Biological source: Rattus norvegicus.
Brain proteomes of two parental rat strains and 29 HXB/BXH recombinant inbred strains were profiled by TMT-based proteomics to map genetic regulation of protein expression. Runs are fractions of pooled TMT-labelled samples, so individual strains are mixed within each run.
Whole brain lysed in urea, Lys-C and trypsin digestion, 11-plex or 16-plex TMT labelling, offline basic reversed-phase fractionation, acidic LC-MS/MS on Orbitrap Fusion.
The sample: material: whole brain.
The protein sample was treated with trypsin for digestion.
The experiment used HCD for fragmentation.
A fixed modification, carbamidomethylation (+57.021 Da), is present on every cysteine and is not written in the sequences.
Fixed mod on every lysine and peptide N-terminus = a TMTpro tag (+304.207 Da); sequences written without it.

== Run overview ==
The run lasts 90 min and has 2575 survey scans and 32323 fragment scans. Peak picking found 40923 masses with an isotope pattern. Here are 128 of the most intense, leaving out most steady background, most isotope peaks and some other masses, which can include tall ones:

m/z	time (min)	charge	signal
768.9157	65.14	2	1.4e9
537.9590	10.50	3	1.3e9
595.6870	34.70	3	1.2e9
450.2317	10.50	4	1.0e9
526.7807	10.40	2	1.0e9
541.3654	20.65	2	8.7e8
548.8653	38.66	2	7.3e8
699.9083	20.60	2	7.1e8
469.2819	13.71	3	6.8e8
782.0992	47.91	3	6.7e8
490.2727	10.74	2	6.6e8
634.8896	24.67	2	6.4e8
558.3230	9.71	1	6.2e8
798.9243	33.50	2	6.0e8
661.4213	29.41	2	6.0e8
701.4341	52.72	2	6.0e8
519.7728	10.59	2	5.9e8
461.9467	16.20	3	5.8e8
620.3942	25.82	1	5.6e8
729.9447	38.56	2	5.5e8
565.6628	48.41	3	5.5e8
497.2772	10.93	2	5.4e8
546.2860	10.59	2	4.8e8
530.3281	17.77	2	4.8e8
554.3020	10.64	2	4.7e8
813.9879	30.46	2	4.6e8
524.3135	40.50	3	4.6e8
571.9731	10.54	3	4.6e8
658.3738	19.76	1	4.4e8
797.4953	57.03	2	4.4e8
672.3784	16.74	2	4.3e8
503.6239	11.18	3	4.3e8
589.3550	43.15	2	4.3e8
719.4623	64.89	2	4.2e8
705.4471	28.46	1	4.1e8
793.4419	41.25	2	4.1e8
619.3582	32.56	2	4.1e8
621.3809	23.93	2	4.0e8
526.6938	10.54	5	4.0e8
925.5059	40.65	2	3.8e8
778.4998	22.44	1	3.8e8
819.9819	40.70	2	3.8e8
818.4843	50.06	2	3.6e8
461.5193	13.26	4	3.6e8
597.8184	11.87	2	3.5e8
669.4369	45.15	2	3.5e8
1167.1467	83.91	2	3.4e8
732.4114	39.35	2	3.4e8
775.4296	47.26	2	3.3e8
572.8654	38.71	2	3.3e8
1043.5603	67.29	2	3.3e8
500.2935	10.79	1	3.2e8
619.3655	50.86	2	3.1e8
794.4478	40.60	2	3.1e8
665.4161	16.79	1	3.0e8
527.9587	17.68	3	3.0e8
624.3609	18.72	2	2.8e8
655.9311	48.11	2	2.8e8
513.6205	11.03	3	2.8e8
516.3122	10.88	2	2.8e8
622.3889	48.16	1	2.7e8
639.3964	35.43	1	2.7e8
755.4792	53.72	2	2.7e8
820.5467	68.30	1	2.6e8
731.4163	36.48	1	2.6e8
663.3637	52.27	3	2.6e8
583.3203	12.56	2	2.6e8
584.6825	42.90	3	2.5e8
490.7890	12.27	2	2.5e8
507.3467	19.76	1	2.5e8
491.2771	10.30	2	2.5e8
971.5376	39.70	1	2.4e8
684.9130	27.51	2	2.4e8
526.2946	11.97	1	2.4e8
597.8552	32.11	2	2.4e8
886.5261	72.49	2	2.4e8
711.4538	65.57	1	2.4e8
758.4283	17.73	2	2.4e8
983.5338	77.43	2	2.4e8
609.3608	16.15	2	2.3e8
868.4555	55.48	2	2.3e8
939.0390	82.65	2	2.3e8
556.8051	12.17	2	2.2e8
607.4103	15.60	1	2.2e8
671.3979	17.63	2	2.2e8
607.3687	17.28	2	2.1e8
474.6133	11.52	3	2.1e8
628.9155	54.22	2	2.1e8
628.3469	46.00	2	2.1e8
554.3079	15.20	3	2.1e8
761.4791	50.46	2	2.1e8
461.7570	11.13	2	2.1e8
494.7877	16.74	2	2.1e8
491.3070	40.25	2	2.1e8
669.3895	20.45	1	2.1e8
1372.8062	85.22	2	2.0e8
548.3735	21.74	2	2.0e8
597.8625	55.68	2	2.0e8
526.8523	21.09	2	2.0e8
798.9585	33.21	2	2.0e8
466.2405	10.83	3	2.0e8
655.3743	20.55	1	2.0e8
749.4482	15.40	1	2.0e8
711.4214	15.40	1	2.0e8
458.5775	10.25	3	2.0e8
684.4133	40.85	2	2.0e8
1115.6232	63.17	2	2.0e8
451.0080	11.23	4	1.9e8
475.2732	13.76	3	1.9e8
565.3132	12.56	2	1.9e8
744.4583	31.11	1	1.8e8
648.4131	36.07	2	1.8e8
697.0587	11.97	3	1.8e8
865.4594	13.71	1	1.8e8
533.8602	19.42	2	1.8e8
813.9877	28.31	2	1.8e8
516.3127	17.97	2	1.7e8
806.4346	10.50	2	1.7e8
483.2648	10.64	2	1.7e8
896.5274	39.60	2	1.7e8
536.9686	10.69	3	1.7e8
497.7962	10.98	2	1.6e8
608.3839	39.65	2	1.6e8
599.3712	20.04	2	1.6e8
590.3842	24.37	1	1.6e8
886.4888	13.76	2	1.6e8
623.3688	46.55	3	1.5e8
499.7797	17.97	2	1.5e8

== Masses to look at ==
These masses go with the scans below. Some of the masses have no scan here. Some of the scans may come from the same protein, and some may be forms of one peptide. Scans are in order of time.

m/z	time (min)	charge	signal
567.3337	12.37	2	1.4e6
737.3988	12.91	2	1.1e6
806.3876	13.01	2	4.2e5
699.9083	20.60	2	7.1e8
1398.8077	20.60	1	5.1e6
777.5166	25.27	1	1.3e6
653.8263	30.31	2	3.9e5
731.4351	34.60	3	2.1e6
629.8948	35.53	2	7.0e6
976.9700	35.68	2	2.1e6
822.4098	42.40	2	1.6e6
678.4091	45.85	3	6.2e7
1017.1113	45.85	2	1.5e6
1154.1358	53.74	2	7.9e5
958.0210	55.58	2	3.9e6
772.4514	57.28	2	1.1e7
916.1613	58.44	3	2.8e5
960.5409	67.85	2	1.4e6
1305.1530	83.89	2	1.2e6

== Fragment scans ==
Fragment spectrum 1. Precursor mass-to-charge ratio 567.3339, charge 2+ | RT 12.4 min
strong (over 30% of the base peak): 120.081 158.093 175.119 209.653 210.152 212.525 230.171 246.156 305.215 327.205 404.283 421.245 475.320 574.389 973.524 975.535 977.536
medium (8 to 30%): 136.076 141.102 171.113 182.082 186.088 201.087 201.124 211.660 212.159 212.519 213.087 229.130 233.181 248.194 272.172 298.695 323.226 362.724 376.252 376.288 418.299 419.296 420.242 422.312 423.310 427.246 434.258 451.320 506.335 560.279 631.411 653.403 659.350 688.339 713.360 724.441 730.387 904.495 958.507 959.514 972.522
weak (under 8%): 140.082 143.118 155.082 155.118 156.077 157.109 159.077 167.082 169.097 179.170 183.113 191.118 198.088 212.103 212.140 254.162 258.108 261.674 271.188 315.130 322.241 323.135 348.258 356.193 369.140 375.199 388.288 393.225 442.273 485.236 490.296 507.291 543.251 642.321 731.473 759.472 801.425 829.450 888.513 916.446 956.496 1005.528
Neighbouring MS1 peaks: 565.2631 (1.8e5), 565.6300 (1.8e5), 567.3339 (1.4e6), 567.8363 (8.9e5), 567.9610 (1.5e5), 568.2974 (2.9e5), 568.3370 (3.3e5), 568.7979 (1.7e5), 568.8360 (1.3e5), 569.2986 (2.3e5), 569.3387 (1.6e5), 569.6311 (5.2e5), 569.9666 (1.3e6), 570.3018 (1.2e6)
Sequences that fit:
1. VAVGQEAR 99%
Source protein: NHS-like 2 (Nhsl2, A0ABK0LAX7)
Assigned peaks: 175.119 -> y1+, 246.156 -> y2+, 375.199 -> y3+, 560.279 -> y5+, 659.350 -> y6+, 730.387 -> y7+, 404.283 -> b1+, 475.320 -> b2+, 574.389 -> b3+, 631.411 -> b4+, 759.472 -> b5+, 888.513 -> b6+, 157.109 -> y1-H2O+, 158.093 -> y1-NH3+, 229.130 -> y2-NH3+, 543.251 -> y5-NH3+, 642.321 -> y6-NH3+, 713.360 -> y7-NH3+, 376.288 -> a1+, 731.473 -> a5+, 315.130 -> int GQE, 356.193 -> int AVGQ, 305.215 -> whole tag

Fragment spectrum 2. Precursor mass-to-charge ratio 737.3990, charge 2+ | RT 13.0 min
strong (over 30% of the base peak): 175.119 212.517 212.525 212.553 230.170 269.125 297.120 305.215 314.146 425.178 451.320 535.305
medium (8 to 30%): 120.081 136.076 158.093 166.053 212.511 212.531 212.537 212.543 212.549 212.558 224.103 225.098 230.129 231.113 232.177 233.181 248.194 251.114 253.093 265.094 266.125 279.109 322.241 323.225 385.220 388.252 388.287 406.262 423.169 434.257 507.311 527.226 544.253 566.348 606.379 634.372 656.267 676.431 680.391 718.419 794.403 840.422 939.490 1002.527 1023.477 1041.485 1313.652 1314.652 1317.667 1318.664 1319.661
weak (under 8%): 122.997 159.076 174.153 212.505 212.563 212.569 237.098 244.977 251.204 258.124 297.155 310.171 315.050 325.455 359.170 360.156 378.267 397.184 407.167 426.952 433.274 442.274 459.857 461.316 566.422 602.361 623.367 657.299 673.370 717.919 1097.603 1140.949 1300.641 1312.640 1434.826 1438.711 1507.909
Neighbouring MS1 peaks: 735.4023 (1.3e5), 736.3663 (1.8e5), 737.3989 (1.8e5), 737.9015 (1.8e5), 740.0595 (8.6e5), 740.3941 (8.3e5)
Sequences that fit:
1. TEVCGGDK 99%
Source protein: Insulin-like growth factor 1 receptor (Igf1r, P24062)
Assigned peaks: 451.320 -> y1+, 566.348 -> y2+, 623.367 -> y3+, 680.391 -> y4+, 840.422 -> y5+, 939.490 -> y6+, 406.262 -> b1+, 535.305 -> b2+, 634.372 -> b3+, 794.403 -> b4+, 1023.477 -> b7+, 378.267 -> a1+, 507.311 -> a2+, 606.379 -> a3+, 305.215 -> whole tag

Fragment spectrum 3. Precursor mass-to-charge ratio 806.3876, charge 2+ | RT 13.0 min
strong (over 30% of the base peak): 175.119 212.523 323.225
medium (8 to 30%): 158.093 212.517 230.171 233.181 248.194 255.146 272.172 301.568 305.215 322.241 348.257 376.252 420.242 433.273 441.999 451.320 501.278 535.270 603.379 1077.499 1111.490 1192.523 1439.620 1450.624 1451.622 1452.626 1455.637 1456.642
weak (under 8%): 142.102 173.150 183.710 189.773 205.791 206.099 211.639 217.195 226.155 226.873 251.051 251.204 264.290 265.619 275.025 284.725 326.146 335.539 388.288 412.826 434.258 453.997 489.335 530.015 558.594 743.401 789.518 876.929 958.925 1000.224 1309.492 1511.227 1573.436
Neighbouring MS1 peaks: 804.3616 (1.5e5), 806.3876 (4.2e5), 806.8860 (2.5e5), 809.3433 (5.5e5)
Sequences that fit:
1. DDCSSLEQTPR 99%
Source protein: Apoptosis-associated tyrosine kinase (Aatk, A0ABK0M0C0)
Assigned peaks: 175.119 -> y1+, 272.172 -> y2+, 501.278 -> y4+, 743.401 -> y6+, 1077.499 -> y9+, 1192.523 -> y10+, 420.242 -> b1+, 535.270 -> b2+, 1111.490 -> b7+, 158.093 -> y1-NH3+, 255.146 -> y2-NH3+, 305.215 -> whole tag

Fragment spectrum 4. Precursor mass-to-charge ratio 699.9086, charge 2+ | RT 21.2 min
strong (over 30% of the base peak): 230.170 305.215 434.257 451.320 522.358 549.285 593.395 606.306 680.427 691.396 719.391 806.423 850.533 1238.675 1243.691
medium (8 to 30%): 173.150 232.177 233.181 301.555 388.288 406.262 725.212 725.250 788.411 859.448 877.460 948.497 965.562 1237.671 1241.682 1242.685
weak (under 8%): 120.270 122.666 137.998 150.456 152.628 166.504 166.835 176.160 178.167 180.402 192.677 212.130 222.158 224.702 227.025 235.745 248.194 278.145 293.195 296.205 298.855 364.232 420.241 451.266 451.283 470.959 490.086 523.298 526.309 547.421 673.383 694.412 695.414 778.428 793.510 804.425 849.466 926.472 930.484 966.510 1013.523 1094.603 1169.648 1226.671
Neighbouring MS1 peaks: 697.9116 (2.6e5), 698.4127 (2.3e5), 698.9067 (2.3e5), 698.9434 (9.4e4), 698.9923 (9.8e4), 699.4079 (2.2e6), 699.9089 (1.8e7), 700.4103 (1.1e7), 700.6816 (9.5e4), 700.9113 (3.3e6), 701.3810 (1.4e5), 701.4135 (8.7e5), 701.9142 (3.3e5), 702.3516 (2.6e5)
Sequences that fit:
1. EDGISAAK 99%
Source protein: Guanine nucleotide-binding protein G(o) subunit alpha (Gnao1, P59215)
Assigned peaks: 451.320 -> y1+, 522.358 -> y2+, 593.395 -> y3+, 680.427 -> y4+, 793.510 -> y5+, 850.533 -> y6+, 965.562 -> y7+, 434.257 -> b1+, 549.285 -> b2+, 606.306 -> b3+, 719.391 -> b4+, 806.423 -> b5+, 877.460 -> b6+, 948.497 -> b7+, 788.411 -> b5-H2O+, 859.448 -> b6-H2O+, 930.484 -> b7-H2O+, 406.262 -> a1+, 778.428 -> a5+, 849.466 -> a6+, 691.396 -> prec-NH3++, 305.215 -> whole tag

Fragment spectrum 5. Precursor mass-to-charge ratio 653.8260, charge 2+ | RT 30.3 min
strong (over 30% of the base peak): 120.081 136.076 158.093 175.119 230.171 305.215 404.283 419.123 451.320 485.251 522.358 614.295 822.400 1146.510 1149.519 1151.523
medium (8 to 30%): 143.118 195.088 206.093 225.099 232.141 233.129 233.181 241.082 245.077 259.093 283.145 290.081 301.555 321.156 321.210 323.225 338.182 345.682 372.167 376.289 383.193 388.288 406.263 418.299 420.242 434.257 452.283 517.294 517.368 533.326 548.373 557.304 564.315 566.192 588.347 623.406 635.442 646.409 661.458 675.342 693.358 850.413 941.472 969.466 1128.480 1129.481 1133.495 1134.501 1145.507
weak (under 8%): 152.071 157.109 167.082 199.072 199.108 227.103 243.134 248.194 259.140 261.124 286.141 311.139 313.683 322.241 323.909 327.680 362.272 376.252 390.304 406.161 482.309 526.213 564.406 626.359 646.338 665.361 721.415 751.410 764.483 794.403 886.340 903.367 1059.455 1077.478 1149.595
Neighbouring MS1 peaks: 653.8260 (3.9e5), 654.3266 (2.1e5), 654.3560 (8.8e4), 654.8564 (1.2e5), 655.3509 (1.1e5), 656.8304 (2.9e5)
Sequences that fit:
1. VCEEFYR 99%
Source protein: Phosphodiesterase (Pde7b, A0A8I6AIQ8)
Assigned peaks: 175.119 -> y1+, 338.182 -> y2+, 485.251 -> y3+, 614.295 -> y4+, 903.367 -> y6+, 404.283 -> b1+, 564.315 -> b2+, 693.358 -> b3+, 822.400 -> b4+, 969.466 -> b5+, 157.109 -> y1-H2O+, 158.093 -> y1-NH3+, 321.156 -> y2-NH3+, 886.340 -> y6-NH3+, 675.342 -> b3-H2O+, 376.289 -> a1+, 665.361 -> a3+, 794.403 -> a4+, 941.472 -> a5+, 406.161 -> int EEF, 419.123 -> int CEE, 566.192 -> int CEEF, 120.081 -> imm. F, 136.076 -> imm. Y, 305.215 -> whole tag

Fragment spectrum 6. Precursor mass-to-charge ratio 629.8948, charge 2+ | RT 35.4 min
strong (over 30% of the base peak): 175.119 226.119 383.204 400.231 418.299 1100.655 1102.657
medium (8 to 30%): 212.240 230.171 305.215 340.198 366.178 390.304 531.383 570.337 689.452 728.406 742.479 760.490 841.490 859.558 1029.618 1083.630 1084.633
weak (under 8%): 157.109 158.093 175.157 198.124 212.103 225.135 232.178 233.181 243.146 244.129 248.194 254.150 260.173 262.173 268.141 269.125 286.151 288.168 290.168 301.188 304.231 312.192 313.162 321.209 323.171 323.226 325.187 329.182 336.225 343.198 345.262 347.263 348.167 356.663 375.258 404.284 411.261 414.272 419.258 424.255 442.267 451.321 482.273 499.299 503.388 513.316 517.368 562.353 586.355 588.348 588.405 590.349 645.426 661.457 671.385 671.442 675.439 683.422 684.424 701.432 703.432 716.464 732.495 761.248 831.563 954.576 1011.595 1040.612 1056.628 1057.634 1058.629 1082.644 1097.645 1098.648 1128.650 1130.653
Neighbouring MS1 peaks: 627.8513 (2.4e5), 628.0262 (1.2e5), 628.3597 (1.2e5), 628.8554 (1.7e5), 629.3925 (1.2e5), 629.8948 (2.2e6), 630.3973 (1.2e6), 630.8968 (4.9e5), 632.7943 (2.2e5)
Sequences that fit:
1. LIGTAVPQR 99%
Source protein: Microtubule-associated protein RP/EB family member 3 (Mapre3, Q5XIT1)
Assigned peaks: 175.119 -> y1+, 400.231 -> y3+, 499.299 -> y4+, 570.337 -> y5+, 671.385 -> y6+, 728.406 -> y7+, 841.490 -> y8+, 418.299 -> b1+, 531.383 -> b2+, 588.405 -> b3+, 689.452 -> b4+, 760.490 -> b5+, 859.558 -> b6+, 157.109 -> y1-H2O+, 158.093 -> y1-NH3+, 286.151 -> y2-NH3+, 383.204 -> y3-NH3+, 482.273 -> y4-NH3+, 671.442 -> b4-H2O+, 742.479 -> b5-H2O+, 390.304 -> a1+, 503.388 -> a2+, 661.457 -> a4+, 732.495 -> a5+, 831.563 -> a6+, 198.124 -> int PQ-CO, 226.119 -> int PQ, 325.187 -> int VPQ, 329.182 -> int GTAV, 343.198 -> int IGTA, 305.215 -> whole tag

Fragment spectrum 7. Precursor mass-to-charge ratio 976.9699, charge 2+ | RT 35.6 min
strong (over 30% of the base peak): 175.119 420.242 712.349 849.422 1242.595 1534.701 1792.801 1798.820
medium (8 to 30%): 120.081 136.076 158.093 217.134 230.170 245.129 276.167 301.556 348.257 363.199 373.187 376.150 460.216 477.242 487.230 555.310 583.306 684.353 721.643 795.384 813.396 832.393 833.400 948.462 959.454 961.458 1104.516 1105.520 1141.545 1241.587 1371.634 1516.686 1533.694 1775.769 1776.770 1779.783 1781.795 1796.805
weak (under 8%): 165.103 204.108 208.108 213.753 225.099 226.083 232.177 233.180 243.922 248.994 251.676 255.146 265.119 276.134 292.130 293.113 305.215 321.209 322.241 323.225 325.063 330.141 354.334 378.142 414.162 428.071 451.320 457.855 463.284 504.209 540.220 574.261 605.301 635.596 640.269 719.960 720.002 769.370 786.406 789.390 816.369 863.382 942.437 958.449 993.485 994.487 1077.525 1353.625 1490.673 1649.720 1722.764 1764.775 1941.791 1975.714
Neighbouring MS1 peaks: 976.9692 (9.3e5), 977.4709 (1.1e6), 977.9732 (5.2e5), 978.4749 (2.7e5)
Sequences that fit:
1. DYETYQPFQNSTR 99%
Source protein: Catenin delta 2 (Ctnnd2, F1M787)
Assigned peaks: 175.119 -> y1+, 276.167 -> y2+, 363.199 -> y3+, 477.242 -> y4+, 605.301 -> y5+, 849.422 -> y7+, 1241.587 -> y10+, 1533.694 -> y12+, 420.242 -> b1+, 583.306 -> b2+, 712.349 -> b3+, 813.396 -> b4+, 1104.516 -> b6+, 158.093 -> y1-NH3+, 460.216 -> y4-NH3+, 832.393 -> y7-NH3+, 795.384 -> b4-H2O+, 958.449 -> b5-H2O+, 555.310 -> a2+, 684.353 -> a3+, 330.141 -> int QNS, 373.187 -> int QPF, 487.230 -> int PFQN, 574.261 -> int PFQNS, 120.081 -> imm. F, 136.076 -> imm. Y, 305.215 -> whole tag, 1105.520 -> b6+ 13C

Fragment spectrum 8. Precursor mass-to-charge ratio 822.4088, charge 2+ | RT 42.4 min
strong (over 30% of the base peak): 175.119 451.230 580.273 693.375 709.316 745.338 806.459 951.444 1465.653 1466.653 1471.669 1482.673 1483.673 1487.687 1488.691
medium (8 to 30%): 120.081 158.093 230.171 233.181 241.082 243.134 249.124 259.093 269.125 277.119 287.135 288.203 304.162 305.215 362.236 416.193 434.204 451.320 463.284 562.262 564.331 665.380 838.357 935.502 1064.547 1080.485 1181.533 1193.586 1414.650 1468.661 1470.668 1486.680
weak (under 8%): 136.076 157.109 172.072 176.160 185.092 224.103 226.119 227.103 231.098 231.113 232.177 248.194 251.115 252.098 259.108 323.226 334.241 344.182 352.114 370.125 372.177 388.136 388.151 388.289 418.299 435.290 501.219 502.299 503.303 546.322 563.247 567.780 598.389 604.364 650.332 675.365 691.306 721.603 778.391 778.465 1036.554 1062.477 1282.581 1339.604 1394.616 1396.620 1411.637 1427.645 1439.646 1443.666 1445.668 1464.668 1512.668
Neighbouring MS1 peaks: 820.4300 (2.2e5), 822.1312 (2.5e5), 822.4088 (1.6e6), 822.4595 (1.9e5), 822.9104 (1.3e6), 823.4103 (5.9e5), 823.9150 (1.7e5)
Sequences that fit:
1. GTTELEEEFER 99%
Source protein: Apoptosis-associated tyrosine kinase (Aatk, A0ABK0M0C0)
Assigned peaks: 175.119 -> y1+, 304.162 -> y2+, 451.230 -> y3+, 580.273 -> y4+, 709.316 -> y5+, 838.357 -> y6+, 951.444 -> y7+, 1080.485 -> y8+, 1181.533 -> y9+, 1282.581 -> y10+, 362.236 -> b1+, 463.284 -> b2+, 564.331 -> b3+, 693.375 -> b4+, 806.459 -> b5+, 935.502 -> b6+, 1064.547 -> b7+, 1193.586 -> b8+, 157.109 -> y1-H2O+, 158.093 -> y1-NH3+, 287.135 -> y2-NH3+, 434.204 -> y3-NH3+, 562.262 -> y4-H2O+, 563.247 -> y4-NH3+, 691.306 -> y5-H2O+, 1062.477 -> y8-H2O+, 546.322 -> b3-H2O+, 675.365 -> b4-H2O+, 334.241 -> a1+, 435.290 -> a2+, 665.380 -> a4+, 778.465 -> a5+, 1036.554 -> a7+, 231.098 -> int TE, 241.082 -> int EE-H2O, 243.134 -> int EL, 249.124 -> int EF-CO, 259.093 -> int EE, 259.108 -> int EF-H2O, 277.119 -> int EF, 344.182 -> int TEL, 370.125 -> int EEE-H2O, 372.177 -> int ELE, 388.136 -> int EEE, 501.219 -> int ELEE, 120.081 -> imm. F, 305.215 -> whole tag

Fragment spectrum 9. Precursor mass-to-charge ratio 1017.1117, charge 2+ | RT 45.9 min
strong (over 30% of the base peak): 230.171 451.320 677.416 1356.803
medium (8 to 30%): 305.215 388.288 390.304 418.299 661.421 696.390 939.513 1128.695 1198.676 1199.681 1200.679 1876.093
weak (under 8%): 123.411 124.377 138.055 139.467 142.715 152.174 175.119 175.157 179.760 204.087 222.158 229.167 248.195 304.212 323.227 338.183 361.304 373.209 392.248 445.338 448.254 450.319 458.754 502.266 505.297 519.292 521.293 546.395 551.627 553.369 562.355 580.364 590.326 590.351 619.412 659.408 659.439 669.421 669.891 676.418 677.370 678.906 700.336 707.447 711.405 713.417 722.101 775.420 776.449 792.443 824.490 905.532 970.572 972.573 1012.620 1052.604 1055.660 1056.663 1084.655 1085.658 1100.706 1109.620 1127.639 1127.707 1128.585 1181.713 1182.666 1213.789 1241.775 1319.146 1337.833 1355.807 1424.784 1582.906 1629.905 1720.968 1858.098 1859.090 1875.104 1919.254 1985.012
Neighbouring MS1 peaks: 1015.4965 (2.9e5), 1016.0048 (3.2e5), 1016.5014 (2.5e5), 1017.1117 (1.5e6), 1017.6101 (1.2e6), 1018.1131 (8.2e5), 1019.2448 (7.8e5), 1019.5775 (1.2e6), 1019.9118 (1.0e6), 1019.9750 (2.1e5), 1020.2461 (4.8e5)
Sequences that fit:
1. LYDKIDPEK 99%
Source protein: Acyl carrier protein (Ndufab1, A6I8V9)
Assigned peaks: 451.320 -> y1+, 580.364 -> y2+, 677.416 -> y3+, 792.443 -> y4+, 905.532 -> y5+, 1337.833 -> y6+, 669.421 -> y6++, 418.299 -> b1+, 696.390 -> b3+, 1128.695 -> b4+, 1241.775 -> b5+, 1356.803 -> b6+, 678.906 -> b6++, 1582.906 -> b8+, 562.355 -> y2-H2O+, 659.408 -> y3-H2O+, 775.420 -> y4-NH3+, 390.304 -> a1+, 553.369 -> a2+, 1100.706 -> a4+, 1213.789 -> a5+, 546.395 -> int KI, 661.421 -> int DKI, 711.405 -> int YDK, 776.449 -> int DKID, 824.490 -> int YDKI, 305.215 -> whole tag

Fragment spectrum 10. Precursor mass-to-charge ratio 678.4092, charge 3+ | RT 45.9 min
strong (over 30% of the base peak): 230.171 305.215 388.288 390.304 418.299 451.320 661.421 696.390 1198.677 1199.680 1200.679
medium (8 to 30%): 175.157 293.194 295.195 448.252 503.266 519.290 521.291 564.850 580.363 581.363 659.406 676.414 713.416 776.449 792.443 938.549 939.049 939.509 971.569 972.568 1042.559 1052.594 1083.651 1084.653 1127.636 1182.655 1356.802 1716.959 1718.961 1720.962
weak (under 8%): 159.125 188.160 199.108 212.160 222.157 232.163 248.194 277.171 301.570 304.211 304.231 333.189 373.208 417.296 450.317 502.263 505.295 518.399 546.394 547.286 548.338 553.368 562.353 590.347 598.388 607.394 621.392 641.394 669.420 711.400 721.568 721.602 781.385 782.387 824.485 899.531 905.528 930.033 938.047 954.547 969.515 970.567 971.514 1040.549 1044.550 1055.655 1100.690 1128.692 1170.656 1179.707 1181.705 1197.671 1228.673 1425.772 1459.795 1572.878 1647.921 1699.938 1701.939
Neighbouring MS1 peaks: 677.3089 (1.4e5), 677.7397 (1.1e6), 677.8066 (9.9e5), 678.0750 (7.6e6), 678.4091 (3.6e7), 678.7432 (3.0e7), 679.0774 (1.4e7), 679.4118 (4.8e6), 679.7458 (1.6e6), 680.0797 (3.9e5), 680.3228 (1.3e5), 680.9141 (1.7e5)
The same neutral mass as scan 9, at another charge and at about the same time. Recurring here: scan 9's b3+, b4+, b6+, y1+, y2+, y4+, y5+ and y6++.
Sequences that fit:
1. LYDKIDPEK 99%
Source protein: Acyl carrier protein (Ndufab1, A6I8V9)
Assigned peaks: 451.320 -> y1+, 580.363 -> y2+, 792.443 -> y4+, 905.528 -> y5+, 669.420 -> y6++, 418.299 -> b1+, 581.363 -> b2+, 696.390 -> b3+, 1128.692 -> b4+, 564.850 -> b4++, 621.392 -> b5++, 1356.802 -> b6+, 562.353 -> y2-H2O+, 659.406 -> y3-H2O+, 390.304 -> a1+, 553.368 -> a2+, 1100.690 -> a4+, 661.421 -> int DKI, 711.400 -> int YDK, 776.449 -> int DKID, 824.485 -> int YDKI, 305.215 -> whole tag

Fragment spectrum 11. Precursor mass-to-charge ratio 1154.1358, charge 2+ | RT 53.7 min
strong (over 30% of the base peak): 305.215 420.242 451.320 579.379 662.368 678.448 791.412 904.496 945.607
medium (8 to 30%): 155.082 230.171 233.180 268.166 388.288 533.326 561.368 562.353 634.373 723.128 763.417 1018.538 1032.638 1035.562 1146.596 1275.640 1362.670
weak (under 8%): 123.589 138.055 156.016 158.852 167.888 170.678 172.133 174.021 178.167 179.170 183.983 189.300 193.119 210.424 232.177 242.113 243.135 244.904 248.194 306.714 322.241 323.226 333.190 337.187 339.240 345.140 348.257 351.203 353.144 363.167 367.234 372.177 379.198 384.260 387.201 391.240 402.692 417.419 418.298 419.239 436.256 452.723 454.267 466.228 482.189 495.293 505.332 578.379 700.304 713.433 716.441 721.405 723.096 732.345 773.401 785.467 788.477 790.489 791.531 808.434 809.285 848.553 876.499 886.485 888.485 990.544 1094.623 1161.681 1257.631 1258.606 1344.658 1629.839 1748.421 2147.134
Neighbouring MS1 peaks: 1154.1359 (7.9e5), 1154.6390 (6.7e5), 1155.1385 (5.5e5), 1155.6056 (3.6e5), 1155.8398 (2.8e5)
Sequences that fit:
1. DLEELNQESPGLVQK 99%
Source protein: Pleckstrin homology domain containing O2 (Plekho2, D3Z9K4)
Assigned peaks: 451.320 -> y1+, 579.379 -> y2+, 678.448 -> y3+, 791.531 -> y4+, 848.553 -> y5+, 945.607 -> y6+, 1032.638 -> y7+, 1161.681 -> y8+, 420.242 -> b1+, 533.326 -> b2+, 662.368 -> b3+, 791.412 -> b4+, 904.496 -> b5+, 1018.538 -> b6+, 1146.596 -> b7+, 1275.640 -> b8+, 1362.670 -> b9+, 1629.839 -> b12+, 561.368 -> y2-H2O+, 562.353 -> y2-NH3+, 773.401 -> b4-H2O+, 886.485 -> b5-H2O+, 1257.631 -> b8-H2O+, 1258.606 -> b8-NH3+, 1344.658 -> b9-H2O+, 505.332 -> a2+, 634.373 -> a3+, 763.417 -> a4+, 876.499 -> a5+, 990.544 -> a6+, 155.082 -> int PG, 242.113 -> int SPG, 243.135 -> int LE, 268.166 -> int PGL, 345.140 -> int QES, 367.234 -> int PGLV, 372.177 -> int LEE, 495.293 -> int PGLVQ, 305.215 -> whole tag

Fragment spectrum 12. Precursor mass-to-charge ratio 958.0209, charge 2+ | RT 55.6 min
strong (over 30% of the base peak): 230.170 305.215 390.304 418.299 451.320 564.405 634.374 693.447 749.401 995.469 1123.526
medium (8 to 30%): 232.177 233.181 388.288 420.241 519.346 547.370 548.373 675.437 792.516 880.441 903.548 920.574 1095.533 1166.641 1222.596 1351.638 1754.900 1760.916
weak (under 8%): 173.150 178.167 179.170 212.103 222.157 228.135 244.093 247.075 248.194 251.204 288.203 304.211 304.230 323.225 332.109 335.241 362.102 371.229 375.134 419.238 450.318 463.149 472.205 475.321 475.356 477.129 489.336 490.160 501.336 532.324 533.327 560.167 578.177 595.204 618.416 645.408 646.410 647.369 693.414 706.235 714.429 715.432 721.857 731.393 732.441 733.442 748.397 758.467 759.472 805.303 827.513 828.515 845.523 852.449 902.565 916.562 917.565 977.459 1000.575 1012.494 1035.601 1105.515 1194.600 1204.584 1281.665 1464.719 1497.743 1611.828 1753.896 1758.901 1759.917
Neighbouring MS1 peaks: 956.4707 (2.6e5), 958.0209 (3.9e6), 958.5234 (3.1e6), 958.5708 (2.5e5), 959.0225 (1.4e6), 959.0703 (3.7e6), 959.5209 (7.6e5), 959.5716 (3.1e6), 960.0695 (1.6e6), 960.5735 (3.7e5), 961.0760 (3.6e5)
Sequences that fit:
1. ITDDMDQVELK 99%
Source protein: DnaJ (Hsp40) homolog, subfamily A, member 4 (Dnaja4, Q4QR73)
Assigned peaks: 451.320 -> y1+, 564.405 -> y2+, 693.447 -> y3+, 792.516 -> y4+, 920.574 -> y5+, 1035.601 -> y6+, 1166.641 -> y7+, 1281.665 -> y8+, 1497.743 -> y10+, 418.299 -> b1+, 519.346 -> b2+, 634.374 -> b3+, 749.401 -> b4+, 880.441 -> b5+, 995.469 -> b6+, 1123.526 -> b7+, 1222.596 -> b8+, 1351.638 -> b9+, 1464.719 -> b10+, 675.437 -> y3-H2O+, 902.565 -> y5-H2O+, 903.548 -> y5-NH3+, 501.336 -> b2-H2O+, 731.393 -> b4-H2O+, 977.459 -> b6-H2O+, 1105.515 -> b7-H2O+, 1204.584 -> b8-H2O+, 390.304 -> a1+, 852.449 -> a5+, 1095.533 -> a7+, 1194.600 -> a8+, 228.135 -> int QV, 244.093 -> int DQ, 247.075 -> int DM, 332.109 -> int TDD, 362.102 -> int DDM, 375.134 -> int MDQ, 463.149 -> int TDDM, 472.205 -> int DQVE, 477.129 -> int DDMD, 490.160 -> int DMDQ, 305.215 -> whole tag

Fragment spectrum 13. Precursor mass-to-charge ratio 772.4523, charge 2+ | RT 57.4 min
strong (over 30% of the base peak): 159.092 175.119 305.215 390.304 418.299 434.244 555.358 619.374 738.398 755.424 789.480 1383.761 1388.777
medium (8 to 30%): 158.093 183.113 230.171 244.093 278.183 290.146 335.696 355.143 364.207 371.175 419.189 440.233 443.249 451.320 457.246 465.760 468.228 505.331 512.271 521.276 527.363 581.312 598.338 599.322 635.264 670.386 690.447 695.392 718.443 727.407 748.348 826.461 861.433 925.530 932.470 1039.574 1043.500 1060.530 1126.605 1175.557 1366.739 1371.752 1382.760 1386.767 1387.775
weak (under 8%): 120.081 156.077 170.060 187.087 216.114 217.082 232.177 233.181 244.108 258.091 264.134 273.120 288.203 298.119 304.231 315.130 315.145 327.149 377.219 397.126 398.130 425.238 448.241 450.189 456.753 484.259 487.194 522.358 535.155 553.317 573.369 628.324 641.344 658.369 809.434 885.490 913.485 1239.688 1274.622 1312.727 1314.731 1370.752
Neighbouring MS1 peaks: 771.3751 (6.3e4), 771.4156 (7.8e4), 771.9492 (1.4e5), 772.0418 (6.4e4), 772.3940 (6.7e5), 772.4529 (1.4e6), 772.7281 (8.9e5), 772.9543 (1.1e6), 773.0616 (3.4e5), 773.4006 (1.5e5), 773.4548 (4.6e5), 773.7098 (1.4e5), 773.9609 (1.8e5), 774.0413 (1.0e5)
Sequences that fit:
1. LSNVAPPCILR 99%
Source protein: Microtubule-associated protein RP/EB family member 3 (Mapre3, Q5XIT1)
Assigned peaks: 175.119 -> y1+, 288.203 -> y2+, 658.369 -> y5+, 755.424 -> y6+, 826.461 -> y7+, 925.530 -> y8+, 1039.574 -> y9+, 1126.605 -> y10+, 418.299 -> b1+, 505.331 -> b2+, 619.374 -> b3+, 718.443 -> b4+, 789.480 -> b5+, 158.093 -> y1-NH3+, 641.344 -> y5-NH3+, 738.398 -> y6-NH3+, 809.434 -> y7-NH3+, 390.304 -> a1+, 690.447 -> a4+, 355.143 -> int PPC, 371.175 -> int PCI, 468.228 -> int PPCI, 484.259 -> int PCIL, 581.312 -> int PPCIL, 305.215 -> whole tag

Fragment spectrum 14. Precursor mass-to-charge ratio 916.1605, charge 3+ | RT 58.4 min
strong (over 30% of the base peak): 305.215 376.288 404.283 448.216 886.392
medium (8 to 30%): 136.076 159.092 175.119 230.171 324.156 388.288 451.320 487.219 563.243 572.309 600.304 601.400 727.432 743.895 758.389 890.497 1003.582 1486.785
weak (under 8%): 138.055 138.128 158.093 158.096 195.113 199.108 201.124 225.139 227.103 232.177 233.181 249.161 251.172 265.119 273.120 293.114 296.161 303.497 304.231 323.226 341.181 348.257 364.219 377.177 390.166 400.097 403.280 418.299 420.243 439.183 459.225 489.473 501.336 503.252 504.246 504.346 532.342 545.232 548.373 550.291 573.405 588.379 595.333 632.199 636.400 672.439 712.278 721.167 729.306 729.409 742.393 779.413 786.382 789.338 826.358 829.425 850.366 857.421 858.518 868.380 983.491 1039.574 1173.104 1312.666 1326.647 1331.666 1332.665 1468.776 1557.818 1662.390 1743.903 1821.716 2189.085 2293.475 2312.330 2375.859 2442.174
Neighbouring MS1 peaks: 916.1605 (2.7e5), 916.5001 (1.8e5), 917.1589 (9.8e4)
Sequences that fit:
1. VPPEYLWAPAKPPEDASDR 99%
Source protein: Selenoprotein M (Selenom, A0A0G2JZZ4)
Assigned peaks: 175.119 -> y1+, 377.177 -> y3+, 448.216 -> y4+, 563.243 -> y5+, 789.338 -> y7+, 886.392 -> y8+, 1486.785 -> y11+, 743.895 -> y11++, 1557.818 -> y12+, 779.413 -> y12++, 1743.903 -> y13+, 404.283 -> b1+, 501.336 -> b2+, 727.432 -> b4+, 890.497 -> b5+, 1003.582 -> b6+, 158.093 -> y1-NH3+, 273.120 -> y2-NH3+, 545.232 -> y5-H2O+, 868.380 -> y8-H2O+, 1468.776 -> y11-H2O+, 376.288 -> a1+, 195.113 -> int PP, 199.108 -> int PE-CO, 227.103 -> int PE, 265.119 -> int EY-CO, 293.114 -> int EY, 324.156 -> int PPE, 390.166 -> int PEY, 439.183 -> int PPED, 487.219 -> int PPEY, 503.252 -> int PEYL, 504.346 -> int AK, 600.304 -> int PPEYL, 601.400 -> int PAK, 672.439 -> int APAK, 786.382 -> int PPEYLW, 136.076 -> imm. Y, 159.092 -> imm. W, 305.215 -> whole tag

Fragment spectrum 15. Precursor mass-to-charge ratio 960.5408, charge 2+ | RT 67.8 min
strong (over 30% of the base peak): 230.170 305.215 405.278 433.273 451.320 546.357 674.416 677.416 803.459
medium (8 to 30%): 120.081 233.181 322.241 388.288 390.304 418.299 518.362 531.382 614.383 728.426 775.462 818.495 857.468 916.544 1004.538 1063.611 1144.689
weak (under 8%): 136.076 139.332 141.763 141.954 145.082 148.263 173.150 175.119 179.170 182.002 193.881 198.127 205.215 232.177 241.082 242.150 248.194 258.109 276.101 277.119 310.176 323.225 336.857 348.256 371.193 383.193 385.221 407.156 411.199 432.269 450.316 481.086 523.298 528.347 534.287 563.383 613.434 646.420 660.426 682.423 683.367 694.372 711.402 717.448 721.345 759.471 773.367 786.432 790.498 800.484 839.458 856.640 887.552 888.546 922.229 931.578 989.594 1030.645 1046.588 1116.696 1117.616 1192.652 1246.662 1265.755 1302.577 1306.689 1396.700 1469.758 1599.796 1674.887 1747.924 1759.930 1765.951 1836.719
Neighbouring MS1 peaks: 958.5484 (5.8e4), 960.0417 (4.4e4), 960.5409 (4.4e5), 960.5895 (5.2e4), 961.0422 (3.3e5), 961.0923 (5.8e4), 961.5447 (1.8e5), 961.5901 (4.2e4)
Sequences that fit:
1. QLQEIFENYK 99%
Source protein: Nucleoprotein TPR (Tpr, F1MA98)
Assigned peaks: 451.320 -> y1+, 614.383 -> y2+, 728.426 -> y3+, 857.468 -> y4+, 1004.538 -> y5+, 1117.616 -> y6+, 1246.662 -> y7+, 433.273 -> b1+, 546.357 -> b2+, 674.416 -> b3+, 803.459 -> b4+, 916.544 -> b5+, 1063.611 -> b6+, 1192.652 -> b7+, 1306.689 -> b8+, 1469.758 -> b9+, 711.402 -> y3-NH3+, 839.458 -> y4-H2O+, 528.347 -> b2-H2O+, 786.432 -> b4-NH3+, 1046.588 -> b6-NH3+, 405.278 -> a1+, 518.362 -> a2+, 646.420 -> a3+, 775.462 -> a4+, 888.546 -> a5+, 242.150 -> int LQ, 258.109 -> int QE, 277.119 -> int FE, 371.193 -> int LQE, 407.156 -> int ENY, 120.081 -> imm. F, 136.076 -> imm. Y, 305.215 -> whole tag

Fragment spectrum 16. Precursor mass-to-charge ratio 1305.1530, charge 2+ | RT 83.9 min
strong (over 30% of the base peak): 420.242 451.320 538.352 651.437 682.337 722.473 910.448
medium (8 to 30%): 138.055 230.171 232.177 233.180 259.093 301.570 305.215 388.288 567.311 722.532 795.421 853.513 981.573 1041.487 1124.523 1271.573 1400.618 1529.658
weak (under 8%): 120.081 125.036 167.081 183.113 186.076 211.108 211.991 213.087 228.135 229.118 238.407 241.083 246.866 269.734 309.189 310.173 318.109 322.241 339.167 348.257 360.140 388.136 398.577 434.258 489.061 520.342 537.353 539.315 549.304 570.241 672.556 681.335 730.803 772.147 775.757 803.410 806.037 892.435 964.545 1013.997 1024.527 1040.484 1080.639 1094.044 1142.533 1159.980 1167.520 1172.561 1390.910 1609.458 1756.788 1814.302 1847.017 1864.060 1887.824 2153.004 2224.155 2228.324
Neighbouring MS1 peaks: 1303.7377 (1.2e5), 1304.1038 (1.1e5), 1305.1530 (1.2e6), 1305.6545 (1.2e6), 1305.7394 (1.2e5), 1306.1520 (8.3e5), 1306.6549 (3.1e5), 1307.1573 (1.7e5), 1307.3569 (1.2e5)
Sequences that fit:
1. DFDLDMTEEEVQMALSK 99%
Source protein: BSD domain containing 1 (Bsdc1, A0A8I6AS17)
Assigned peaks: 451.320 -> y1+, 538.352 -> y2+, 651.437 -> y3+, 722.473 -> y4+, 853.513 -> y5+, 981.573 -> y6+, 1080.639 -> y7+, 420.242 -> b1+, 567.311 -> b2+, 682.337 -> b3+, 795.421 -> b4+, 910.448 -> b5+, 1041.487 -> b6+, 1142.533 -> b7+, 1271.573 -> b8+, 1400.618 -> b9+, 1529.658 -> b10+, 1756.788 -> b12+, 1887.824 -> b13+, 520.342 -> y2-H2O+, 964.545 -> y6-NH3+, 549.304 -> b2-H2O+, 892.435 -> b5-H2O+, 1124.523 -> b7-H2O+, 539.315 -> a2+, 228.135 -> int VQ, 229.118 -> int DL, 241.083 -> int EE-H2O, 259.093 -> int EE, 360.140 -> int TEE, 388.136 -> int EEE, 120.081 -> imm. F, 305.215 -> whole tag

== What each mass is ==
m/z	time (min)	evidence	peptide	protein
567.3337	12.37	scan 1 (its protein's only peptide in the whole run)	VAVGQEAR	Nhsl2 (rests on one peptide)
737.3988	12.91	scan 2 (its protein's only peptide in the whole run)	TEVCGGDK	Igf1r (rests on one peptide)
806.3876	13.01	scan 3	DDCSSLEQTPR	Aatk
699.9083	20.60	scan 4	EDGISAAK	Gnao1
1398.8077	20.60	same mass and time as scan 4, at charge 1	EDGISAAK	Gnao1
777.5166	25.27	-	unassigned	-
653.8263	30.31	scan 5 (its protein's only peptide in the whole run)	VCEEFYR	Pde7b (rests on one peptide)
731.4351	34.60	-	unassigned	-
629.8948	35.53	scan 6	LIGTAVPQR	Mapre3
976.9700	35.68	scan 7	DYETYQPFQNSTR	Ctnnd2
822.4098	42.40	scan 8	GTTELEEEFER	Aatk
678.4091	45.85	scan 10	LYDKIDPEK	Ndufab1
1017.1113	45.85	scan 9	LYDKIDPEK	Ndufab1
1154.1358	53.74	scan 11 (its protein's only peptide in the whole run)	DLEELNQESPGLVQK	Plekho2 (rests on one peptide)
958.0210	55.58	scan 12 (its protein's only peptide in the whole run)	ITDDMDQVELK	Dnaja4 (rests on one peptide)
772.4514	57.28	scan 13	LSNVAPPCILR	Mapre3
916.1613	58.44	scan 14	VPPEYLWAPAKPPEDASDR	Selenom
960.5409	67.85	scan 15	QLQEIFENYK	Tpr
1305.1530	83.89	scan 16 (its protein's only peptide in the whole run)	DFDLDMTEEEVQMALSK	Bsdc1 (rests on one peptide)

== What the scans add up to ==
- Scans 3 and 8: 2 peptides of Apoptosis-associated tyrosine kinase (Aatk, A0ABK0M0C0). These scans cover residues 412-422 and 712-722 of its 1400 residues.
- Scans 6 and 13: 2 peptides of Microtubule-associated protein RP/EB family member 3 (Mapre3, Q5XIT1). These scans cover residues 152-160 and 175-185 of its 281 residues.